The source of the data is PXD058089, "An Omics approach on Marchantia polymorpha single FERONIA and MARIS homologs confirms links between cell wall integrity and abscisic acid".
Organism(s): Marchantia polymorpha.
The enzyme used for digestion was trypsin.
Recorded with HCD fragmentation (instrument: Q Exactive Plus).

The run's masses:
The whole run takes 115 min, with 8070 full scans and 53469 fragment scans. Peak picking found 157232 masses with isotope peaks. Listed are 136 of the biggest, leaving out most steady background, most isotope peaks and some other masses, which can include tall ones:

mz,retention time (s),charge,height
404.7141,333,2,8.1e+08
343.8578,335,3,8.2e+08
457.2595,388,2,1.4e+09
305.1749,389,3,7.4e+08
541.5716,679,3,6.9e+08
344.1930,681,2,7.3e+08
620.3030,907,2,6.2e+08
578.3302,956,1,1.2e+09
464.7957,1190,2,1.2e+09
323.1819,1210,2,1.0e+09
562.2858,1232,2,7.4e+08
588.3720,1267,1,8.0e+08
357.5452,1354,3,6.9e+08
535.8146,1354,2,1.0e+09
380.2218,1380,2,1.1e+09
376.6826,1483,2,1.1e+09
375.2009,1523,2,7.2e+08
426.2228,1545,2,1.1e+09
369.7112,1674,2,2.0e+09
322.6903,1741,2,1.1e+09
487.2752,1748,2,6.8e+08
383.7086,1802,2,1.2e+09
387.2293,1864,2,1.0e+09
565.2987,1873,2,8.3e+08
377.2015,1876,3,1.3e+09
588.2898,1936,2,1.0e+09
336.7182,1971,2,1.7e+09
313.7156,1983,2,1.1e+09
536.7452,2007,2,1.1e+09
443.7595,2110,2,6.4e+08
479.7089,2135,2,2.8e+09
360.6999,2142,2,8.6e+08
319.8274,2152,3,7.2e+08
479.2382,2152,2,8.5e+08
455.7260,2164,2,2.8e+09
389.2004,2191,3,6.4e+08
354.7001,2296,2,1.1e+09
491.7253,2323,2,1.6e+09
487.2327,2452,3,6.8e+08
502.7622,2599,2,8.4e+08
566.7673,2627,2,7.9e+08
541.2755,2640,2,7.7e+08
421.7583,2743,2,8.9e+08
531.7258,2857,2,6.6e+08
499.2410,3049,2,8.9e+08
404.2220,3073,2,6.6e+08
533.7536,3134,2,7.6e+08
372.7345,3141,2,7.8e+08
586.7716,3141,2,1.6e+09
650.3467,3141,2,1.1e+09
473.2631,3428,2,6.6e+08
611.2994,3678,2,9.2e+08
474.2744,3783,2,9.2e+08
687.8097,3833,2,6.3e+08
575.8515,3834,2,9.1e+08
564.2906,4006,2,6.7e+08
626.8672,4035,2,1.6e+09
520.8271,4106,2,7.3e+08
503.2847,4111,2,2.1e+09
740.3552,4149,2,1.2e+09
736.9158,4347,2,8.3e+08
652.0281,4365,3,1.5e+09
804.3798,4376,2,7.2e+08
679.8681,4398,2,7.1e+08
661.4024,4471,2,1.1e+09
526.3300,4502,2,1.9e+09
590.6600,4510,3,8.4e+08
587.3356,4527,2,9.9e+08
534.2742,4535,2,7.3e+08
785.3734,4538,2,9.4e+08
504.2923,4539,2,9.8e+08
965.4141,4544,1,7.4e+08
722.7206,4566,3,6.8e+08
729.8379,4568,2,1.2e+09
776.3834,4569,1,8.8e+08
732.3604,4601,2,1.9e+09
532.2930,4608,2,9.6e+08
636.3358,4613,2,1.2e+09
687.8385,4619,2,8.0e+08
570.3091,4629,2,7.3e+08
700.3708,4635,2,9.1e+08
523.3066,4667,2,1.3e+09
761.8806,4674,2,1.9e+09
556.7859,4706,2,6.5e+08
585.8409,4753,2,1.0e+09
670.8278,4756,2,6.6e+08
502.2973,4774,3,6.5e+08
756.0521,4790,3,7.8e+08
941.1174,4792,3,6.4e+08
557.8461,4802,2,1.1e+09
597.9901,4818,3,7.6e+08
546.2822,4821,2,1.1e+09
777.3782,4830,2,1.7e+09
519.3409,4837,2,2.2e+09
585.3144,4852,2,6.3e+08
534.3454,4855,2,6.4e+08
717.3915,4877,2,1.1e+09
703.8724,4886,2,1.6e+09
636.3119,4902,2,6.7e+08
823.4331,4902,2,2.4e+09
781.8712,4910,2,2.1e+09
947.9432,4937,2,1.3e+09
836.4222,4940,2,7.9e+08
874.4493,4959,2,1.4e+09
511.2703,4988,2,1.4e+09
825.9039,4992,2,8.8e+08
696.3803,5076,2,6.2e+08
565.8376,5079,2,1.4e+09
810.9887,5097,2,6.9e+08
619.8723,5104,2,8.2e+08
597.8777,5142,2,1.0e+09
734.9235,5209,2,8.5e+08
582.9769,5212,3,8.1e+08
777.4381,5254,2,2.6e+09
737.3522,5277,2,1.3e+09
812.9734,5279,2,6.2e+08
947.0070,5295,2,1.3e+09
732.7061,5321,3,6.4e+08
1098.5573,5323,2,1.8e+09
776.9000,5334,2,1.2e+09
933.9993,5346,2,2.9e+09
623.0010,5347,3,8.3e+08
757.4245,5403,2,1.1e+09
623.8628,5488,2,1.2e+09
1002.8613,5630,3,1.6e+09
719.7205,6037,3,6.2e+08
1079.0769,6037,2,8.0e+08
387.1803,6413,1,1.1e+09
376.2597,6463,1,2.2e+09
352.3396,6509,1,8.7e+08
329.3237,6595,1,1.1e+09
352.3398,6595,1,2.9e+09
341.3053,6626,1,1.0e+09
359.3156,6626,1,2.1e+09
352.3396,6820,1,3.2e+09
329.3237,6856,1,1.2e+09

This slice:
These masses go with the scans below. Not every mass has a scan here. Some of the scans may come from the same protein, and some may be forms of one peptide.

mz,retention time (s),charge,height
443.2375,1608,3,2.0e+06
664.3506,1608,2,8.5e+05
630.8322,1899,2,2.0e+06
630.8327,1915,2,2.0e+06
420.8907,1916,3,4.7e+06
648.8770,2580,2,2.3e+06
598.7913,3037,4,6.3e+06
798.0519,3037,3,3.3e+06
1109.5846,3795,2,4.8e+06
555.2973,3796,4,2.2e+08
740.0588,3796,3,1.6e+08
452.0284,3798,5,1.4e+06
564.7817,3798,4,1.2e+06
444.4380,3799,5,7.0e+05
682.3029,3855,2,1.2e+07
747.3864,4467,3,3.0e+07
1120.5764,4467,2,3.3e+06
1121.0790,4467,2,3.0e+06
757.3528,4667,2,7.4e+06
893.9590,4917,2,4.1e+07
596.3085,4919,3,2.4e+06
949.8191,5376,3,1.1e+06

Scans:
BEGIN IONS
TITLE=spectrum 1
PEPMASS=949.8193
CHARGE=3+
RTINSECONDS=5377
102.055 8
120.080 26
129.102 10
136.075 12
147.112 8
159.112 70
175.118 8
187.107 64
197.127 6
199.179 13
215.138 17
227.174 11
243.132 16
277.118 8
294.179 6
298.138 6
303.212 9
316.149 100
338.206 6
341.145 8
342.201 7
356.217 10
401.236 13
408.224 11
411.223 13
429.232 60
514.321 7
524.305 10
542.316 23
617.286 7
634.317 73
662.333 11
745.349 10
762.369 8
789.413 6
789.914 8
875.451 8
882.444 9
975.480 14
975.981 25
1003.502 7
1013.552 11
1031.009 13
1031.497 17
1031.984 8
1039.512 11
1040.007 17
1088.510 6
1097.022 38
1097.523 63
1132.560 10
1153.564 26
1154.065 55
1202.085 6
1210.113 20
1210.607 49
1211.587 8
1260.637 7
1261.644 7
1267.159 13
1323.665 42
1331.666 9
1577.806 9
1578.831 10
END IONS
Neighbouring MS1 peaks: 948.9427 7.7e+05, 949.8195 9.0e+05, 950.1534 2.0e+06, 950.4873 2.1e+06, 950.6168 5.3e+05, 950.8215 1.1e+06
Match: SVEILIDQGEADGFLKEQLQPENFK (confidence 0.99)
Ion assignments: imm E at 102.055; imm F at 120.080; y1-18 at 129.102; y1 at 147.112; a2 at 159.112; b2 at 187.107; internal IL-28 at 199.179; internal EI-28 at 215.138; internal IL at 227.174; internal EI at 243.132; y2 at 294.179; b3-18 at 298.138; b3 at 316.149; internal EIL-18 at 338.206; internal PEN at 341.145; internal VEI at 342.201; internal EIL at 356.217; a4 at 401.236; y3 at 408.224; b4-18 at 411.223; b4 at 429.232; a5 at 514.321; b5-18 at 524.305; b5 at 542.316; y5-17 at 617.286; y5 at 634.317; y6-17 at 745.349; y6 at 762.369; y13^2 at 789.413; y13^2 13C at 789.914; y7 at 875.451; y15^2 at 882.444; y17^2 at 975.480; y17^2 13C at 975.981; y8 at 1003.502; y18^2 at 1039.512; y18^2 13C at 1040.007; y19-17^2 at 1088.510; y19^2 at 1097.022; y19^2 13C at 1097.523; y9 at 1132.560; y20^2 at 1153.564; y20^2 13C at 1154.065; y21^2 at 1210.113; y21^2 13C at 1210.607; y10 at 1260.637; y10 13C at 1261.644; y13 at 1577.806

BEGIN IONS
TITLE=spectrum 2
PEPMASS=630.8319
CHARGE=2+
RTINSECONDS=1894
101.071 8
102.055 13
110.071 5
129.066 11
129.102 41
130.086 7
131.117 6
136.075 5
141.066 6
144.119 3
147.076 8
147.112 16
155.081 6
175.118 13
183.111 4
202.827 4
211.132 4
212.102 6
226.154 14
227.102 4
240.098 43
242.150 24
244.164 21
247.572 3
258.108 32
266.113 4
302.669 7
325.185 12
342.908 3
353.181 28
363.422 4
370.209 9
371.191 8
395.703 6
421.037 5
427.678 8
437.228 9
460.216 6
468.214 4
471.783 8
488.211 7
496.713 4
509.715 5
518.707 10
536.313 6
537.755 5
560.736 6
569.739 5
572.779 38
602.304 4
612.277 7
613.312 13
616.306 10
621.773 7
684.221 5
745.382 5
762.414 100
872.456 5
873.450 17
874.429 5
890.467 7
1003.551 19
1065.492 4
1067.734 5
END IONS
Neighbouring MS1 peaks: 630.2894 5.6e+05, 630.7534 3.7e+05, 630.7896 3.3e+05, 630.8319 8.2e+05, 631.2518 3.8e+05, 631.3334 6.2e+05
Match: EQLQPENFKK (confidence 0.99)
Ion assignments: imm Q at 101.071; a1 at 102.055; y1-18 at 129.102; y1-17 at 130.086; y1 at 147.112; internal PE at 227.102; b2-18 at 240.098; internal QL at 242.150; b2 at 258.108; b3-18 at 353.181; internal QLQ at 370.209; b3 at 371.191; y7-17^2 at 437.228; internal PENF at 488.211; y4 at 536.313; internal PENFK at 616.306; y6-17 at 745.382; y6 at 762.414; y7-18 at 872.456; y7-17 at 873.450; y7 at 890.467; y8 at 1003.551

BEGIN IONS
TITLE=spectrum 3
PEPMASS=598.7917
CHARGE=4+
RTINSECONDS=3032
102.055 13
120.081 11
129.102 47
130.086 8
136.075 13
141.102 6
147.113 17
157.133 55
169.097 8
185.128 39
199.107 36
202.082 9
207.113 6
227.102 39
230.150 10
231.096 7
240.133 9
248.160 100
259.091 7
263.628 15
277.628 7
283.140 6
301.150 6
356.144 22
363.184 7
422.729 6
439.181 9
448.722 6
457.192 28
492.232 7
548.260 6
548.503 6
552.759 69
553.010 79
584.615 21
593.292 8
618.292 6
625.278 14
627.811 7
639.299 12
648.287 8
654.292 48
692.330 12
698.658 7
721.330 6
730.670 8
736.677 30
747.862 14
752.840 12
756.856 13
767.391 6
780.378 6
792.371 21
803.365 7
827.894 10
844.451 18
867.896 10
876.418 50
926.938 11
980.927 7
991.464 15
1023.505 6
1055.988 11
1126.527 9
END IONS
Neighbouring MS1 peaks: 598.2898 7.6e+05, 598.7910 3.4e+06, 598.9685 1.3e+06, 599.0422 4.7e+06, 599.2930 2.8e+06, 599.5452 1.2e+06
Match: IAPEETPAAEEKTEEKFEDTK (confidence 0.99)
Ion assignments: imm E at 102.055; imm F at 120.081; y1-18 at 129.102; y1-17 at 130.086; internal AP-28 at 141.102; y1 at 147.113; a2 at 157.133; internal AP at 169.097; b2 at 185.128; internal TP at 199.107; internal PE at 227.102; y2-18 at 230.150; internal ET at 231.096; internal PAA at 240.133; y2 at 248.160; internal EE at 259.091; internal PEE at 356.144; y3 at 363.184; y7^2 at 448.722; internal PEET at 457.192; y4 at 492.232; y19^4 at 552.759; y19^4 13C at 553.010; y15^3 at 584.615; y16^3 at 618.292; internal PEETPA at 625.278; y10^2 at 627.811; y5 at 639.299; y11^2 at 692.330; y19^3 at 736.677; y12-18^2 at 747.862; y12^2 at 756.856; y6 at 767.391; y13^2 at 792.371; y14^2 at 827.894; y15-17^2 at 867.896; y15^2 at 876.418; y16^2 at 926.938; y17^2 at 991.464; y18^2 at 1055.988; y9 at 1126.527

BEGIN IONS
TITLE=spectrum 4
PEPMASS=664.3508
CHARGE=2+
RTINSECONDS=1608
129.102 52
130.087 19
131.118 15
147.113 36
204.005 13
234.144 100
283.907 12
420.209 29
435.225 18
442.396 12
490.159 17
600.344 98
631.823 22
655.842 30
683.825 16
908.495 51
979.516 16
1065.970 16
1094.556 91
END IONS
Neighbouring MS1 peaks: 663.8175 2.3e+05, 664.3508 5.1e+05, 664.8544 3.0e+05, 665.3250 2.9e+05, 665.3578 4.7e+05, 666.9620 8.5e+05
Match: LQGRPQLDADSK (confidence 0.90)
Ion assignments: y1-18 at 129.102; y1-17 at 130.087; y1 at 147.113; y2 at 234.144; y4 at 420.209; precursor-17^2 at 655.842; b8 at 908.495; b10 at 1094.556

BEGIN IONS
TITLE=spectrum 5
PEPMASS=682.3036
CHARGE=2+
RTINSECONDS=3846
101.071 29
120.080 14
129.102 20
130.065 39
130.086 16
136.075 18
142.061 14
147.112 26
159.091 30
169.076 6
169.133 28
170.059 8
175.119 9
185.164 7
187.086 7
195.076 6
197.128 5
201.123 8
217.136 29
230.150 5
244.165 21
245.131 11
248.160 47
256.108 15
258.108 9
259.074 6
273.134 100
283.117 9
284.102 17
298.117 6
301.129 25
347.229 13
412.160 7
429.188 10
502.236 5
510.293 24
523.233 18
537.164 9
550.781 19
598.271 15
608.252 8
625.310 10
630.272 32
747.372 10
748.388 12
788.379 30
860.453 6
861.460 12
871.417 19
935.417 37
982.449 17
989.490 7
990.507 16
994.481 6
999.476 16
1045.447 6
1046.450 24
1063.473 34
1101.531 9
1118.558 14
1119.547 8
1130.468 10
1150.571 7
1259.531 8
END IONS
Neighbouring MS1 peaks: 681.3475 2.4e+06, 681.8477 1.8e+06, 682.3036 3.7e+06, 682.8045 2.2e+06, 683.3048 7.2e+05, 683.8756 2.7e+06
Match: NWQM[Oxidation]YDYVTK (confidence 0.99)
Ion assignments: imm Q at 101.071; y1-18 at 129.102; y1-17 at 130.086; imm Y at 136.075; y1 at 147.112; imm W at 159.091; internal VT at 201.123; y2-18 at 230.150; y2 at 248.160; a2 at 273.134; b2-18 at 283.117; b2-17 at 284.102; b2 at 301.129; y3 at 347.229; b3-17 at 412.160; b3 at 429.188; y4 at 510.293; y8-18^2 at 523.233; y6 at 788.379; y7-64 at 871.417; y7 at 935.417; y8-64 at 999.476; y8-17 at 1046.450; y8 at 1063.473

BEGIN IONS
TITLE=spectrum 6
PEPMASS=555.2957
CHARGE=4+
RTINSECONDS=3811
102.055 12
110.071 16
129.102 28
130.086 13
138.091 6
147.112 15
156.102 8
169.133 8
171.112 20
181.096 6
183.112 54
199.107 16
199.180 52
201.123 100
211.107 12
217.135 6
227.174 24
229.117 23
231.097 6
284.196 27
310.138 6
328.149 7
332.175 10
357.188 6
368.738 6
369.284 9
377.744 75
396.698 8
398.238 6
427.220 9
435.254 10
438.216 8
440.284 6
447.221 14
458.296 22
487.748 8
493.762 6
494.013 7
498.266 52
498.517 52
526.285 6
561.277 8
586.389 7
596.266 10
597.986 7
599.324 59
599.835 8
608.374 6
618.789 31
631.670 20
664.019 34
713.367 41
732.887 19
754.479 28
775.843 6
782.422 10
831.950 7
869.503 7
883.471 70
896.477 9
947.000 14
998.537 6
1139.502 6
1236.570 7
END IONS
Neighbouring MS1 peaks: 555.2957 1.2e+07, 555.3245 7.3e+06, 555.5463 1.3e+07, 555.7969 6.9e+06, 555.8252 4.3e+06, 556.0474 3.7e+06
Match: EVPTEVVHETVEDPAKPTLK (confidence 0.99)
Ion assignments: a1 at 102.055; imm H at 110.071; y1-18 at 129.102; y1-17 at 130.086; y1 at 147.112; internal PT-28 at 171.112; internal PT-18 at 181.096; internal PT at 199.107; a2 at 201.123; b2-18 at 211.107; b2 at 229.117; internal TE at 231.097; internal PTE-18 at 310.138; internal PTE at 328.149; y7-18^2 at 368.738; y7^2 at 377.744; internal AKPT at 398.238; b4 at 427.220; y8^2 at 435.254; y4-18 at 440.284; y4 at 458.296; y18^4 at 498.266; y18^4 13C at 498.517; internal PTEVV at 526.285; b10^2 at 561.277; y5 at 586.389; y16^3 at 597.986; y11^2 at 599.835; internal PAKPTL at 608.374; y17^3 at 631.670; y18^3 at 664.019; y13^2 at 732.887; y7 at 754.479; y14^2 at 782.422; y15^2 at 831.950; y8 at 869.503; y16^2 at 896.477; y17^2 at 947.000; y9 at 998.537

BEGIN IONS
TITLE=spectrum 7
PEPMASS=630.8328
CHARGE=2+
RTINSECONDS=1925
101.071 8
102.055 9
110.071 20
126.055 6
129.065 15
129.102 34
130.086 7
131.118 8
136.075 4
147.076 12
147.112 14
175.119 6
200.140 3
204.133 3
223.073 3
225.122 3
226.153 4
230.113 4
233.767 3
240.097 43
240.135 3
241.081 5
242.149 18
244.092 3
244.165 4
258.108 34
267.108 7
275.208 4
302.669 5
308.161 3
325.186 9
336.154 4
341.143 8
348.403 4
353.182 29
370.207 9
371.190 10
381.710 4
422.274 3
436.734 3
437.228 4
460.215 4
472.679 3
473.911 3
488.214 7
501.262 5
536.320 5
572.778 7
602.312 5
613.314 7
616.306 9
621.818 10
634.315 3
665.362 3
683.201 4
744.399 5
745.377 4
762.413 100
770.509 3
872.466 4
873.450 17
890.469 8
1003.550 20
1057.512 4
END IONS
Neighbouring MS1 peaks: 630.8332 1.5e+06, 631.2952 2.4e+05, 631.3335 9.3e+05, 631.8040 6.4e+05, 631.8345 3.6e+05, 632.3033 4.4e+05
Same precursor as scan 2. The peaks in common include scan 2's b2, b3, y1, y4, y6, y7 and y8.
Match: EQLQPENFKK (confidence 0.99)
Ion assignments: imm Q at 101.071; a1 at 102.055; y1-18 at 129.102; y1-17 at 130.086; y1 at 147.112; a2 at 230.113; b2-18 at 240.097; b2-17 at 241.081; internal QL at 242.149; internal EN at 244.092; b2 at 258.108; y2 at 275.208; internal PEN at 341.143; b3-18 at 353.182; internal QLQ at 370.207; b3 at 371.190; y6^2 at 381.710; y3 at 422.274; y7-18^2 at 436.734; y7-17^2 at 437.228; internal PENF at 488.214; y4 at 536.320; internal PENFK at 616.306; precursor-18^2 at 621.818; y5 at 665.362; y6-18 at 744.399; y6-17 at 745.377; y6 at 762.413; y7-18 at 872.466; y7-17 at 873.450; y7 at 890.469; y8 at 1003.550

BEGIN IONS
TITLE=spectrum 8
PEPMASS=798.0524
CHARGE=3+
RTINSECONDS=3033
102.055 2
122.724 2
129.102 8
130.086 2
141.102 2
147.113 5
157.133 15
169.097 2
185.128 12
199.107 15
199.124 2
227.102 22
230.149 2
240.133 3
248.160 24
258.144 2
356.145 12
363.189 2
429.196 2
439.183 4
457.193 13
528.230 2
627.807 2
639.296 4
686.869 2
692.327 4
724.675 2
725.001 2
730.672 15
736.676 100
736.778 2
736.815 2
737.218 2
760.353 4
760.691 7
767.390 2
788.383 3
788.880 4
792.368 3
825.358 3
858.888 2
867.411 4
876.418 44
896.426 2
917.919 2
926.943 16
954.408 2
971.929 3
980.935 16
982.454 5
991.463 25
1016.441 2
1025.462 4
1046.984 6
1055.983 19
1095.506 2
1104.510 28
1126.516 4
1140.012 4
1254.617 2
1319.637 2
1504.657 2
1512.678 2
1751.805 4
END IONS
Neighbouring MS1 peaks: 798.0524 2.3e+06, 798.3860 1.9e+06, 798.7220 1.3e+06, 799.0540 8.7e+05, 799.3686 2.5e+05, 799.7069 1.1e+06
The same neutral mass as scan 3, in a different charge state and at about the same time. Shared peaks include scan 3's y10^2, y11^2, y13^2, y15^2, y16^2, y17^2, y18^2 and y19^3.
Match: IAPEETPAAEEKTEEKFEDTK (confidence 0.99)
Ion assignments: imm E at 102.055; y1-18 at 129.102; y1-17 at 130.086; internal AP-28 at 141.102; y1 at 147.113; a2 at 157.133; internal AP at 169.097; b2 at 185.128; internal TP at 199.107; internal PE at 227.102; y2-18 at 230.149; internal PAA at 240.133; y2 at 248.160; internal EK at 258.144; internal PEE at 356.145; y3 at 363.189; internal PEET at 457.193; y10^2 at 627.807; y5 at 639.296; y11^2 at 692.327; y19^3 at 736.676; y20^3 at 760.353; y20^3 13C at 760.691; y6 at 767.390; y13^2 at 792.368; y15-18^2 at 867.411; y15^2 at 876.418; y7 at 896.426; y16^2 at 926.943; y17-18^2 at 982.454; y17^2 at 991.463; y8 at 1025.462; y18-18^2 at 1046.984; y18^2 at 1055.983; y19-18^2 at 1095.506; y19^2 at 1104.510; y9 at 1126.516; y20^2 at 1140.012; y10 at 1254.617; y15 at 1751.805

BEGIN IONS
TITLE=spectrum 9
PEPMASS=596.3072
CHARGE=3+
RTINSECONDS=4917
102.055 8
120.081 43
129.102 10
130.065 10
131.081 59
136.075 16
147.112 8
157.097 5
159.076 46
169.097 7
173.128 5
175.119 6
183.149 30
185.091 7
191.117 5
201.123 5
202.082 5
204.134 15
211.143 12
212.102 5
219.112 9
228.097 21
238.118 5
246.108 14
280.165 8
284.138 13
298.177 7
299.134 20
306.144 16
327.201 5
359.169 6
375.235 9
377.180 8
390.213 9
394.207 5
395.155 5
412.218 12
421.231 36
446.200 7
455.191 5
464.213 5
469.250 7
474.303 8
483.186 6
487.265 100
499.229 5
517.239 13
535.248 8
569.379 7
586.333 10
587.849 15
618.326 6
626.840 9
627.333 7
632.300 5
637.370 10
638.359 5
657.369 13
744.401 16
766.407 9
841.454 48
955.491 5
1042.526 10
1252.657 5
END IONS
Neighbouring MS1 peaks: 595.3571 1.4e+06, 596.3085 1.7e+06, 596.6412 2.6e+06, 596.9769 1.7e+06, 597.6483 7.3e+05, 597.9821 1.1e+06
Match: SASAFAPISNPSAVPWGK (confidence 0.99)
Ion assignments: imm F at 120.081; y1-18 at 129.102; a2 at 131.081; y1 at 147.112; internal PS-28 at 157.097; b2 at 159.076; internal AP at 169.097; internal IS-28 at 173.128; internal PI-28 at 183.149; internal PS at 185.091; internal AF-28 at 191.117; internal IS at 201.123; internal SN at 202.082; y2 at 204.134; internal PI at 211.143; internal NP at 212.102; internal AF at 219.112; b3-18 at 228.097; b3 at 246.108; internal PIS-18 at 280.165; internal PW at 284.138; internal PIS at 298.177; b4-18 at 299.134; internal SAF at 306.144; internal ASAF at 377.180; y3 at 390.213; internal PISN at 412.218; y8^2 at 421.231; b5-18 at 446.200; b5 at 464.213; y9-18^2 at 469.250; y4 at 487.265; b6-18 at 517.239; b6 at 535.248; y5 at 586.333; y12-17^2 at 618.326; y12^2 at 626.840; b7 at 632.300; y6 at 657.369; y7 at 744.401; y8 at 841.454; y9 at 955.491; y10 at 1042.526; y12 at 1252.657

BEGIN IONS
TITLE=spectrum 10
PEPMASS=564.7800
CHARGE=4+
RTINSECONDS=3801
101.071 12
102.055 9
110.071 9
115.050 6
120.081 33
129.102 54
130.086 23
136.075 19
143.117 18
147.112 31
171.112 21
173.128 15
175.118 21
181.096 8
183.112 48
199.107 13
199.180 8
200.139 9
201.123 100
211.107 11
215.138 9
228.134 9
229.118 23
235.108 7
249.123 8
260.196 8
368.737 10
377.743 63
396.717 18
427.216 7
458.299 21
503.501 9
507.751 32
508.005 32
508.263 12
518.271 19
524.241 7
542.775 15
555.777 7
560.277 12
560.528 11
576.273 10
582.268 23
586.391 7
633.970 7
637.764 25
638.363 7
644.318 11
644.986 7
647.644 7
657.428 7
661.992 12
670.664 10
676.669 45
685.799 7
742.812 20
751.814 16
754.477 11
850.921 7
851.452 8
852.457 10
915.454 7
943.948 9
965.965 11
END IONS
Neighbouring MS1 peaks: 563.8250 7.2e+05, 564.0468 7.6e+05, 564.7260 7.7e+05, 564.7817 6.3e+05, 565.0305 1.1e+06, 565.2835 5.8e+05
Relative to scan 6, the neutral mass is about 37.94 Da heavier. Shared peaks include scan 6's b2, b4, y1, y4, y5, y7 and y7^2. Moved by the same mass, divided by the ion's charge: scan 6's y15^2 to 850.921, y16^2 to 915.454, y17^2 to 965.965, y17^3 to 644.318, y18^3 to 676.669.
Match: EVPTEVVHETVEDPAKPTLK + a calcium ion in place of two protons (+37.947 Da) (site open) (confidence 0.90)
Ion assignments: a1 at 102.055; imm H at 110.071; y1-18 at 129.102; y1-17 at 130.086; y1 at 147.112; internal PT-28 at 171.112; internal PT-18 at 181.096; internal PT at 199.107; internal AK at 200.139; a2 at 201.123; b2-18 at 211.107; internal TL at 215.138; b2 at 229.118; y2 at 260.196; y7-18^2 at 368.737; y7^2 at 377.743; b4 at 427.216; y4 at 458.299; y18^4 at 507.751; y18^4 13C at 508.005; precursor-18^4 at 560.277; precursor-17^4 at 560.528; y5 at 586.391; y17^3 at 644.318; y6 at 657.428; y18^3 at 676.669; b13-18^2 at 742.812; b13^2 at 751.814; y7 at 754.477; y15^2 at 850.921; y16^2 at 915.454; y17^2 at 965.965

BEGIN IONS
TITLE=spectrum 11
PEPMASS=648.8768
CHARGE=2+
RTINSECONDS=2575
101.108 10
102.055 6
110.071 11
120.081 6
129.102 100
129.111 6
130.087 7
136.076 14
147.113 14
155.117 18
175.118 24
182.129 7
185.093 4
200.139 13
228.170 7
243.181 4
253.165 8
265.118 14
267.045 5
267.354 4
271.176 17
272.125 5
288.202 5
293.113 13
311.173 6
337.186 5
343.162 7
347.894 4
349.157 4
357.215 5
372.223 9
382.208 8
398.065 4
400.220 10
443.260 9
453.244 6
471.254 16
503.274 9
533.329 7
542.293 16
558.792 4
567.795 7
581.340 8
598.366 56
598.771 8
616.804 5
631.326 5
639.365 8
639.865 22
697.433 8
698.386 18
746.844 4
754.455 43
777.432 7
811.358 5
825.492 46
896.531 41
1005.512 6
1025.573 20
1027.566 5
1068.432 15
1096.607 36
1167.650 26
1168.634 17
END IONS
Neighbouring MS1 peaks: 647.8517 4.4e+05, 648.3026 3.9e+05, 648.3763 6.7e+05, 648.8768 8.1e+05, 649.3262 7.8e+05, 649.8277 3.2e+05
Match: KAAEAAGVPVNLR with an M+1 precursor (confidence 0.99)
Ion assignments: a1 at 101.108; imm E at 102.055; y1 at 175.118; b2-18 at 182.129; b2 at 200.139; a3 at 243.181; b3-18 at 253.165; b3 at 271.176; internal AAE at 272.125; y2 at 288.202; internal PVN at 311.173; internal AAEA at 343.162; a4 at 372.223; b4-18 at 382.208; b4 at 400.220; a5 at 443.260; b5-18 at 453.244; b5 at 471.254; b6 at 542.293; y5-17 at 581.340; y5 at 598.366; precursor-18^2 at 639.365; precursor-17^2 at 639.865; y6 at 697.433; b8 at 698.386; y7 at 754.455; y8 at 825.492; y9 at 896.531; y10 at 1025.573; y11 at 1096.607; y12 at 1167.650

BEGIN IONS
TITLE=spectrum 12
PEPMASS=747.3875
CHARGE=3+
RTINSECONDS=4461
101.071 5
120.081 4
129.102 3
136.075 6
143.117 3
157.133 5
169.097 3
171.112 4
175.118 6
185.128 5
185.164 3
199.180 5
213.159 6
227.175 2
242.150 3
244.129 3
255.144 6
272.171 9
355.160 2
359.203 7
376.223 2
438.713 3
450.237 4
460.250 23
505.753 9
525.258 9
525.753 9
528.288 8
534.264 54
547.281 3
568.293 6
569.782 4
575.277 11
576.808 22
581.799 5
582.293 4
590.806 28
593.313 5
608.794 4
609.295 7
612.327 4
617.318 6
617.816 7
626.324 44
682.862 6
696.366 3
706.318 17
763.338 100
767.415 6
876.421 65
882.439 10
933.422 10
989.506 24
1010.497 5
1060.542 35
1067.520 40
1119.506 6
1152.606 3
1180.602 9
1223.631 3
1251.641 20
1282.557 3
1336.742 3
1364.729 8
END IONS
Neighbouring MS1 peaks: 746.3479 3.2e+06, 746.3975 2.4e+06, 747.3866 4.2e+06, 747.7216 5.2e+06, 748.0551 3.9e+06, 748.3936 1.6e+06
Match: SGVQRPAADQGIAIIGMDTSPR (confidence 0.99)
Ion assignments: imm Q at 101.071; internal GI-28 at 143.117; internal IA-28 at 157.133; internal PA at 169.097; internal GI at 171.112; y1 at 175.118; internal IA at 185.128; internal II-28 at 199.180; internal II at 227.175; internal GIA at 242.150; b3 at 244.129; y2-17 at 255.144; y2 at 272.171; b4-17 at 355.160; y3 at 359.203; y8^2 at 438.713; y4 at 460.250; b10^2 at 505.753; b11-18^2 at 525.258; b11-17^2 at 525.753; b5 at 528.288; b11^2 at 534.264; y5 at 575.277; b12-18^2 at 581.799; b12-17^2 at 582.293; b12^2 at 590.806; b13-18^2 at 617.318; b13-17^2 at 617.816; b13^2 at 626.324; b14^2 at 682.862; y6 at 706.318; y7 at 763.338; b8 at 767.415; y8 at 876.421; b9 at 882.439; y9 at 989.506; b10 at 1010.497; y10 at 1060.542; b11 at 1067.520; a12 at 1152.606; b12 at 1180.602; b13 at 1251.641; b14 at 1364.729

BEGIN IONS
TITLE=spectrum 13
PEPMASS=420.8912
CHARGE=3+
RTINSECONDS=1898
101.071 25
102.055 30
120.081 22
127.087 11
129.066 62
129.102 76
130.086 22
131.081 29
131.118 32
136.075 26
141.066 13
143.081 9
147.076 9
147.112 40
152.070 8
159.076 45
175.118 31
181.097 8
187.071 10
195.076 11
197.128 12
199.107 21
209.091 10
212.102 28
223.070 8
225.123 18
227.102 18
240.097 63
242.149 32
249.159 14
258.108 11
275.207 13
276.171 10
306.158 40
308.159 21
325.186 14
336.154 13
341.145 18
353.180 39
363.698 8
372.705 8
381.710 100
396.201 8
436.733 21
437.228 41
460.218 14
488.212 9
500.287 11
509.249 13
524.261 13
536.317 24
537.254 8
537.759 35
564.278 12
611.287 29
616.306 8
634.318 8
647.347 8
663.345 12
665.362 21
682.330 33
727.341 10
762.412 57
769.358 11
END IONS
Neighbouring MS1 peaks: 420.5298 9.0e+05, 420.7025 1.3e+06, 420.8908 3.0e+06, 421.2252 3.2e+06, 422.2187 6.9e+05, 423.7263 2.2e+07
The same neutral mass as scan 7, in a different charge state and at about the same time. Shared peaks include scan 7's b2, y1, y2, y4, y5, y6 and y6^2.
Match: EQLQPENFKK (confidence 0.99)
Ion assignments: imm Q at 101.071; a1 at 102.055; imm F at 120.081; y1-18 at 129.102; y1-17 at 130.086; y1 at 147.112; b2-18 at 240.097; b2 at 258.108; y2 at 275.207; internal PEN at 341.145; b3-18 at 353.180; y6-18^2 at 372.705; y6^2 at 381.710; y7-18^2 at 436.733; y7-17^2 at 437.228; internal PENF at 488.212; y4 at 536.317; internal PENFK at 616.306; y5-18 at 647.347; y5 at 665.362; y6 at 762.412

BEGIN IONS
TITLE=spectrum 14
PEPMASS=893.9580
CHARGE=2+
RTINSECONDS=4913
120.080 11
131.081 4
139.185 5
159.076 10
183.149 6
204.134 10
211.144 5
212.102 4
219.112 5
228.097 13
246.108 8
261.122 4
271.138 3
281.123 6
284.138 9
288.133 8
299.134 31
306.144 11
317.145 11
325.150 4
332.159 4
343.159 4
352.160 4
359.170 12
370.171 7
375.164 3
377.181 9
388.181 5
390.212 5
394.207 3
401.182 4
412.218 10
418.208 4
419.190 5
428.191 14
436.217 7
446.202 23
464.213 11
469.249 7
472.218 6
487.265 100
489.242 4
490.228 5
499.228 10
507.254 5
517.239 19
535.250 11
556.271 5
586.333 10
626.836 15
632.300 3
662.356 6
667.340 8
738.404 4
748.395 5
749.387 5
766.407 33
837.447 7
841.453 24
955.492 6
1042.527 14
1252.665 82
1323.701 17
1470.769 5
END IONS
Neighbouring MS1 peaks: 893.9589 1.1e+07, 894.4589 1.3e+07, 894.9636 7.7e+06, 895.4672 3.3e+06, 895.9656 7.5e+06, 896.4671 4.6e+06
The same neutral mass as scan 9, at another charge and at about the same time. Recurring here: that scan's y3, y4, y5, y8, y9, y10, y12 and y12^2.
Match: SASAFAPISNPSAVPWGK (confidence 0.99)
Ion assignments: imm F at 120.080; a2 at 131.081; b2 at 159.076; internal PI-28 at 183.149; y2 at 204.134; internal PI at 211.144; internal NP at 212.102; internal AF at 219.112; b3-18 at 228.097; b3 at 246.108; internal PW at 284.138; internal SAF-18 at 288.133; b4-18 at 299.134; internal SAF at 306.144; b4 at 317.145; internal NPSA at 370.171; internal ASAF at 377.181; y3 at 390.212; internal PISN at 412.218; a5 at 436.217; b5-18 at 446.202; b5 at 464.213; y9-18^2 at 469.249; y4 at 487.265; a6 at 507.254; b6-18 at 517.239; b6 at 535.250; y5 at 586.333; y12^2 at 626.836; b7 at 632.300; y13^2 at 662.356; y8 at 841.453; y9 at 955.492; y10 at 1042.527; y12 at 1252.665; y13 at 1323.701; y14 at 1470.769

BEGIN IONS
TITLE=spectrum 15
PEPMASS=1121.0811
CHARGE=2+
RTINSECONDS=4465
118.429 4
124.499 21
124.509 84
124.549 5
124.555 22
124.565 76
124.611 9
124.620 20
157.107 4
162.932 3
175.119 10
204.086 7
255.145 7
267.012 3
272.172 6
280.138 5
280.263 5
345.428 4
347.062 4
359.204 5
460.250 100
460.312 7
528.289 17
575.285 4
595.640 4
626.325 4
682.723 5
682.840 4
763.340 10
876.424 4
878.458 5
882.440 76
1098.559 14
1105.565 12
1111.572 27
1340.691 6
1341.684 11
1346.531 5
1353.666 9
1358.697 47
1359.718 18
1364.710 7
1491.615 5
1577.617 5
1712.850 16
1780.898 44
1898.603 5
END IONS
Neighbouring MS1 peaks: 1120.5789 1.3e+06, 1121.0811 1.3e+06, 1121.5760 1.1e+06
Match: SGVQRPAADQGIAIIGMDTSPR with an M+1 precursor (confidence 0.90)
Ion assignments: y1-18 at 157.107; y1 at 175.119; y2-17 at 255.145; y2 at 272.172; y3 at 359.204; y4 at 460.250; b5 at 528.289; y5 at 575.285; b13^2 at 626.325; y7 at 763.340; y8 at 876.424; b9 at 882.440; precursor-18^2 at 1111.572; y13-18 at 1340.691; y13-17 at 1341.684; y13 at 1358.697; b14 at 1364.710; y17 at 1712.850; b18 at 1780.898

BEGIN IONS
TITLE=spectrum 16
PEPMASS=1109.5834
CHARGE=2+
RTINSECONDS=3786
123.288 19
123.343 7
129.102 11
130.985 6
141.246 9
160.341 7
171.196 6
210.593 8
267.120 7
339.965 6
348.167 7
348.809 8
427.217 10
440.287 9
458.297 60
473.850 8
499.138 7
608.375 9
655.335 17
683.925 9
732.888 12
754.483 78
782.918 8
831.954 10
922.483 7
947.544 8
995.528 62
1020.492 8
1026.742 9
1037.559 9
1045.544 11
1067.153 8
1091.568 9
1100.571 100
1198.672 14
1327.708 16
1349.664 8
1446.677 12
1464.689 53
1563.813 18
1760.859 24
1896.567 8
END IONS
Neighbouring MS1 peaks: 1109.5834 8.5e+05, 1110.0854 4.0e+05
Same neutral mass as scan 6, at another charge and at about the same time. Shared peaks include that scan's b4, y4, y7, y13^2 and y15^2.
Match: EVPTEVVHETVEDPAKPTLK (confidence 0.99)
Ion assignments: y1-18 at 129.102; b4 at 427.217; y4-18 at 440.287; y4 at 458.297; internal PAKPTL at 608.375; b6 at 655.335; y13^2 at 732.888; y7 at 754.483; y15^2 at 831.954; y18^2 at 995.528; b9 at 1020.492; precursor-18^2 at 1100.571; y11 at 1198.672; y12 at 1327.708; b12 at 1349.664; b13-18 at 1446.677; b13 at 1464.689; y14 at 1563.813; b16 at 1760.859

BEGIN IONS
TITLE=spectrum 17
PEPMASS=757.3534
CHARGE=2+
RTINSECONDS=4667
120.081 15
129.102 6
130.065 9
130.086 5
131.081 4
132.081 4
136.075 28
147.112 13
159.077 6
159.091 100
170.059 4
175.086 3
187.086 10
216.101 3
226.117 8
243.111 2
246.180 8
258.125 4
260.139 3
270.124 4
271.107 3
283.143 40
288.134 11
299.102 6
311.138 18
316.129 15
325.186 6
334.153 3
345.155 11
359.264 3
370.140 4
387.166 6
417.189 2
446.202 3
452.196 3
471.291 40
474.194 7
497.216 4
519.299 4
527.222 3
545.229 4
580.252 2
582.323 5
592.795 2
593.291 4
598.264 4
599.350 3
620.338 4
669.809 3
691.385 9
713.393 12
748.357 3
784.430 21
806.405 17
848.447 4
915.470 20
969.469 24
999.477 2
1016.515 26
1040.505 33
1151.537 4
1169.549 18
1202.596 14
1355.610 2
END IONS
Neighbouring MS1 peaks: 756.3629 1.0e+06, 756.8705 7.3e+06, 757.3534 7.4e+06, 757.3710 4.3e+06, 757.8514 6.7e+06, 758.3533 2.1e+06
Match: SAWEAYDATC[Carbamidomethyl]LVK (confidence 0.99)
Ion assignments: y1-18 at 129.102; y1-17 at 130.086; a2 at 131.081; imm Y at 136.075; y1 at 147.112; b2 at 159.077; imm W at 159.091; y2 at 246.180; internal AW at 258.125; internal WE-28 at 288.134; internal WE at 316.129; b3 at 345.155; y3 at 359.264; internal AWE at 387.166; a4 at 446.202; b4 at 474.194; y4 at 519.299; b5-18 at 527.222; b5 at 545.229; y5 at 620.338; y11-17^2 at 669.809; y6 at 691.385; y7 at 806.405; y8 at 969.469; y9 at 1040.505; y10-18 at 1151.537; y10 at 1169.549
Probable co-eluting peptide: YFWTMANQPQVK, charge 2, m/z 756.87; its peaks: b2 at 311.138; y4 at 471.291; b3 at 497.216; b4 at 598.264; y5 at 599.350; y6 at 713.393; y7 at 784.430; y8 at 915.470; y9 at 1016.515; y10 at 1202.596

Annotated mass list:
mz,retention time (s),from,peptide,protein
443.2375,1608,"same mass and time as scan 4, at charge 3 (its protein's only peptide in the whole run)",LQGRPQLDADSK,Nucleotide-binding protein-like (A0A176VGN4) (rests on one peptide)
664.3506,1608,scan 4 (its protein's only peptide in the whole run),LQGRPQLDADSK,Nucleotide-binding protein-like (A0A176VGN4) (rests on one peptide)
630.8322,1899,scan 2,EQLQPENFKK,S-formylglutathione hydrolase (A0AAF6BD28)
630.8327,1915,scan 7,EQLQPENFKK,S-formylglutathione hydrolase (A0AAF6BD28)
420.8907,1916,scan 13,EQLQPENFKK,S-formylglutathione hydrolase (A0AAF6BD28)
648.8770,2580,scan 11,KAAEAAGVPVNLR with an M+1 precursor,S-formylglutathione hydrolase (A0AAF6BD28)
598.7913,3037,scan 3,IAPEETPAAEEKTEEKFEDTK,Uncharacterized protein (A0A176W0X1)
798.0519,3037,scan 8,IAPEETPAAEEKTEEKFEDTK,Uncharacterized protein (A0A176W0X1)
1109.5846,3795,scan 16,EVPTEVVHETVEDPAKPTLK,Uncharacterized protein (A0A176W0X1)
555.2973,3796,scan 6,EVPTEVVHETVEDPAKPTLK,Uncharacterized protein (A0A176W0X1)
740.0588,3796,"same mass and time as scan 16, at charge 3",EVPTEVVHETVEDPAKPTLK,Uncharacterized protein (A0A176W0X1)
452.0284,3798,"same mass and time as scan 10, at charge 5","EVPTEVVHETVEDPAKPTLK plus a calcium ion in place of two protons (+37.947 Da), site not determined",Uncharacterized protein (A0A176W0X1)
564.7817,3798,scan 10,EVPTEVVHETVEDPAKPTLK + a calcium ion in place of two protons (+37.947 Da) (site open),Uncharacterized protein (A0A176W0X1)
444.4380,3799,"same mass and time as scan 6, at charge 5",EVPTEVVHETVEDPAKPTLK,Uncharacterized protein (A0A176W0X1)
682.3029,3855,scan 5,NWQM[Oxidation]YDYVTK,S-formylglutathione hydrolase (A0AAF6BD28)
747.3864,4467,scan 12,SGVQRPAADQGIAIIGMDTSPR,S-formylglutathione hydrolase (A0AAF6BD28)
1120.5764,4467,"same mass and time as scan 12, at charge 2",SGVQRPAADQGIAIIGMDTSPR,S-formylglutathione hydrolase (A0AAF6BD28)
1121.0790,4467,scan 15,SGVQRPAADQGIAIIGMDTSPR with an M+1 precursor,S-formylglutathione hydrolase (A0AAF6BD28)
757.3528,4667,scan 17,SAWEAYDATC[Carbamidomethyl]LVK,S-formylglutathione hydrolase (A0AAF6BD28)
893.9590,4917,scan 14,SASAFAPISNPSAVPWGK,S-formylglutathione hydrolase (A0AAF6BD28)
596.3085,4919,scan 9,SASAFAPISNPSAVPWGK,S-formylglutathione hydrolase (A0AAF6BD28)
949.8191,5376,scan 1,SVEILIDQGEADGFLKEQLQPENFK,S-formylglutathione hydrolase (A0AAF6BD28)

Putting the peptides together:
- Scans 1, 2, 5, 7, 9, 11, 12, 13, 14, 15 and 17: 7 peptides of S-formylglutathione hydrolase (Mp_4g23730, A0AAF6BD28). These scans cover residues 66-87, 117-126, 169-186, 198-210 and 217-254 of its 283 residues.
- Scans 3, 6, 8, 10 and 16: 2 peptides of Uncharacterized protein (AXG93_3751s1060, A0A176W0X1). These scans cover residues 32-52 and 90-109 of its 120 residues.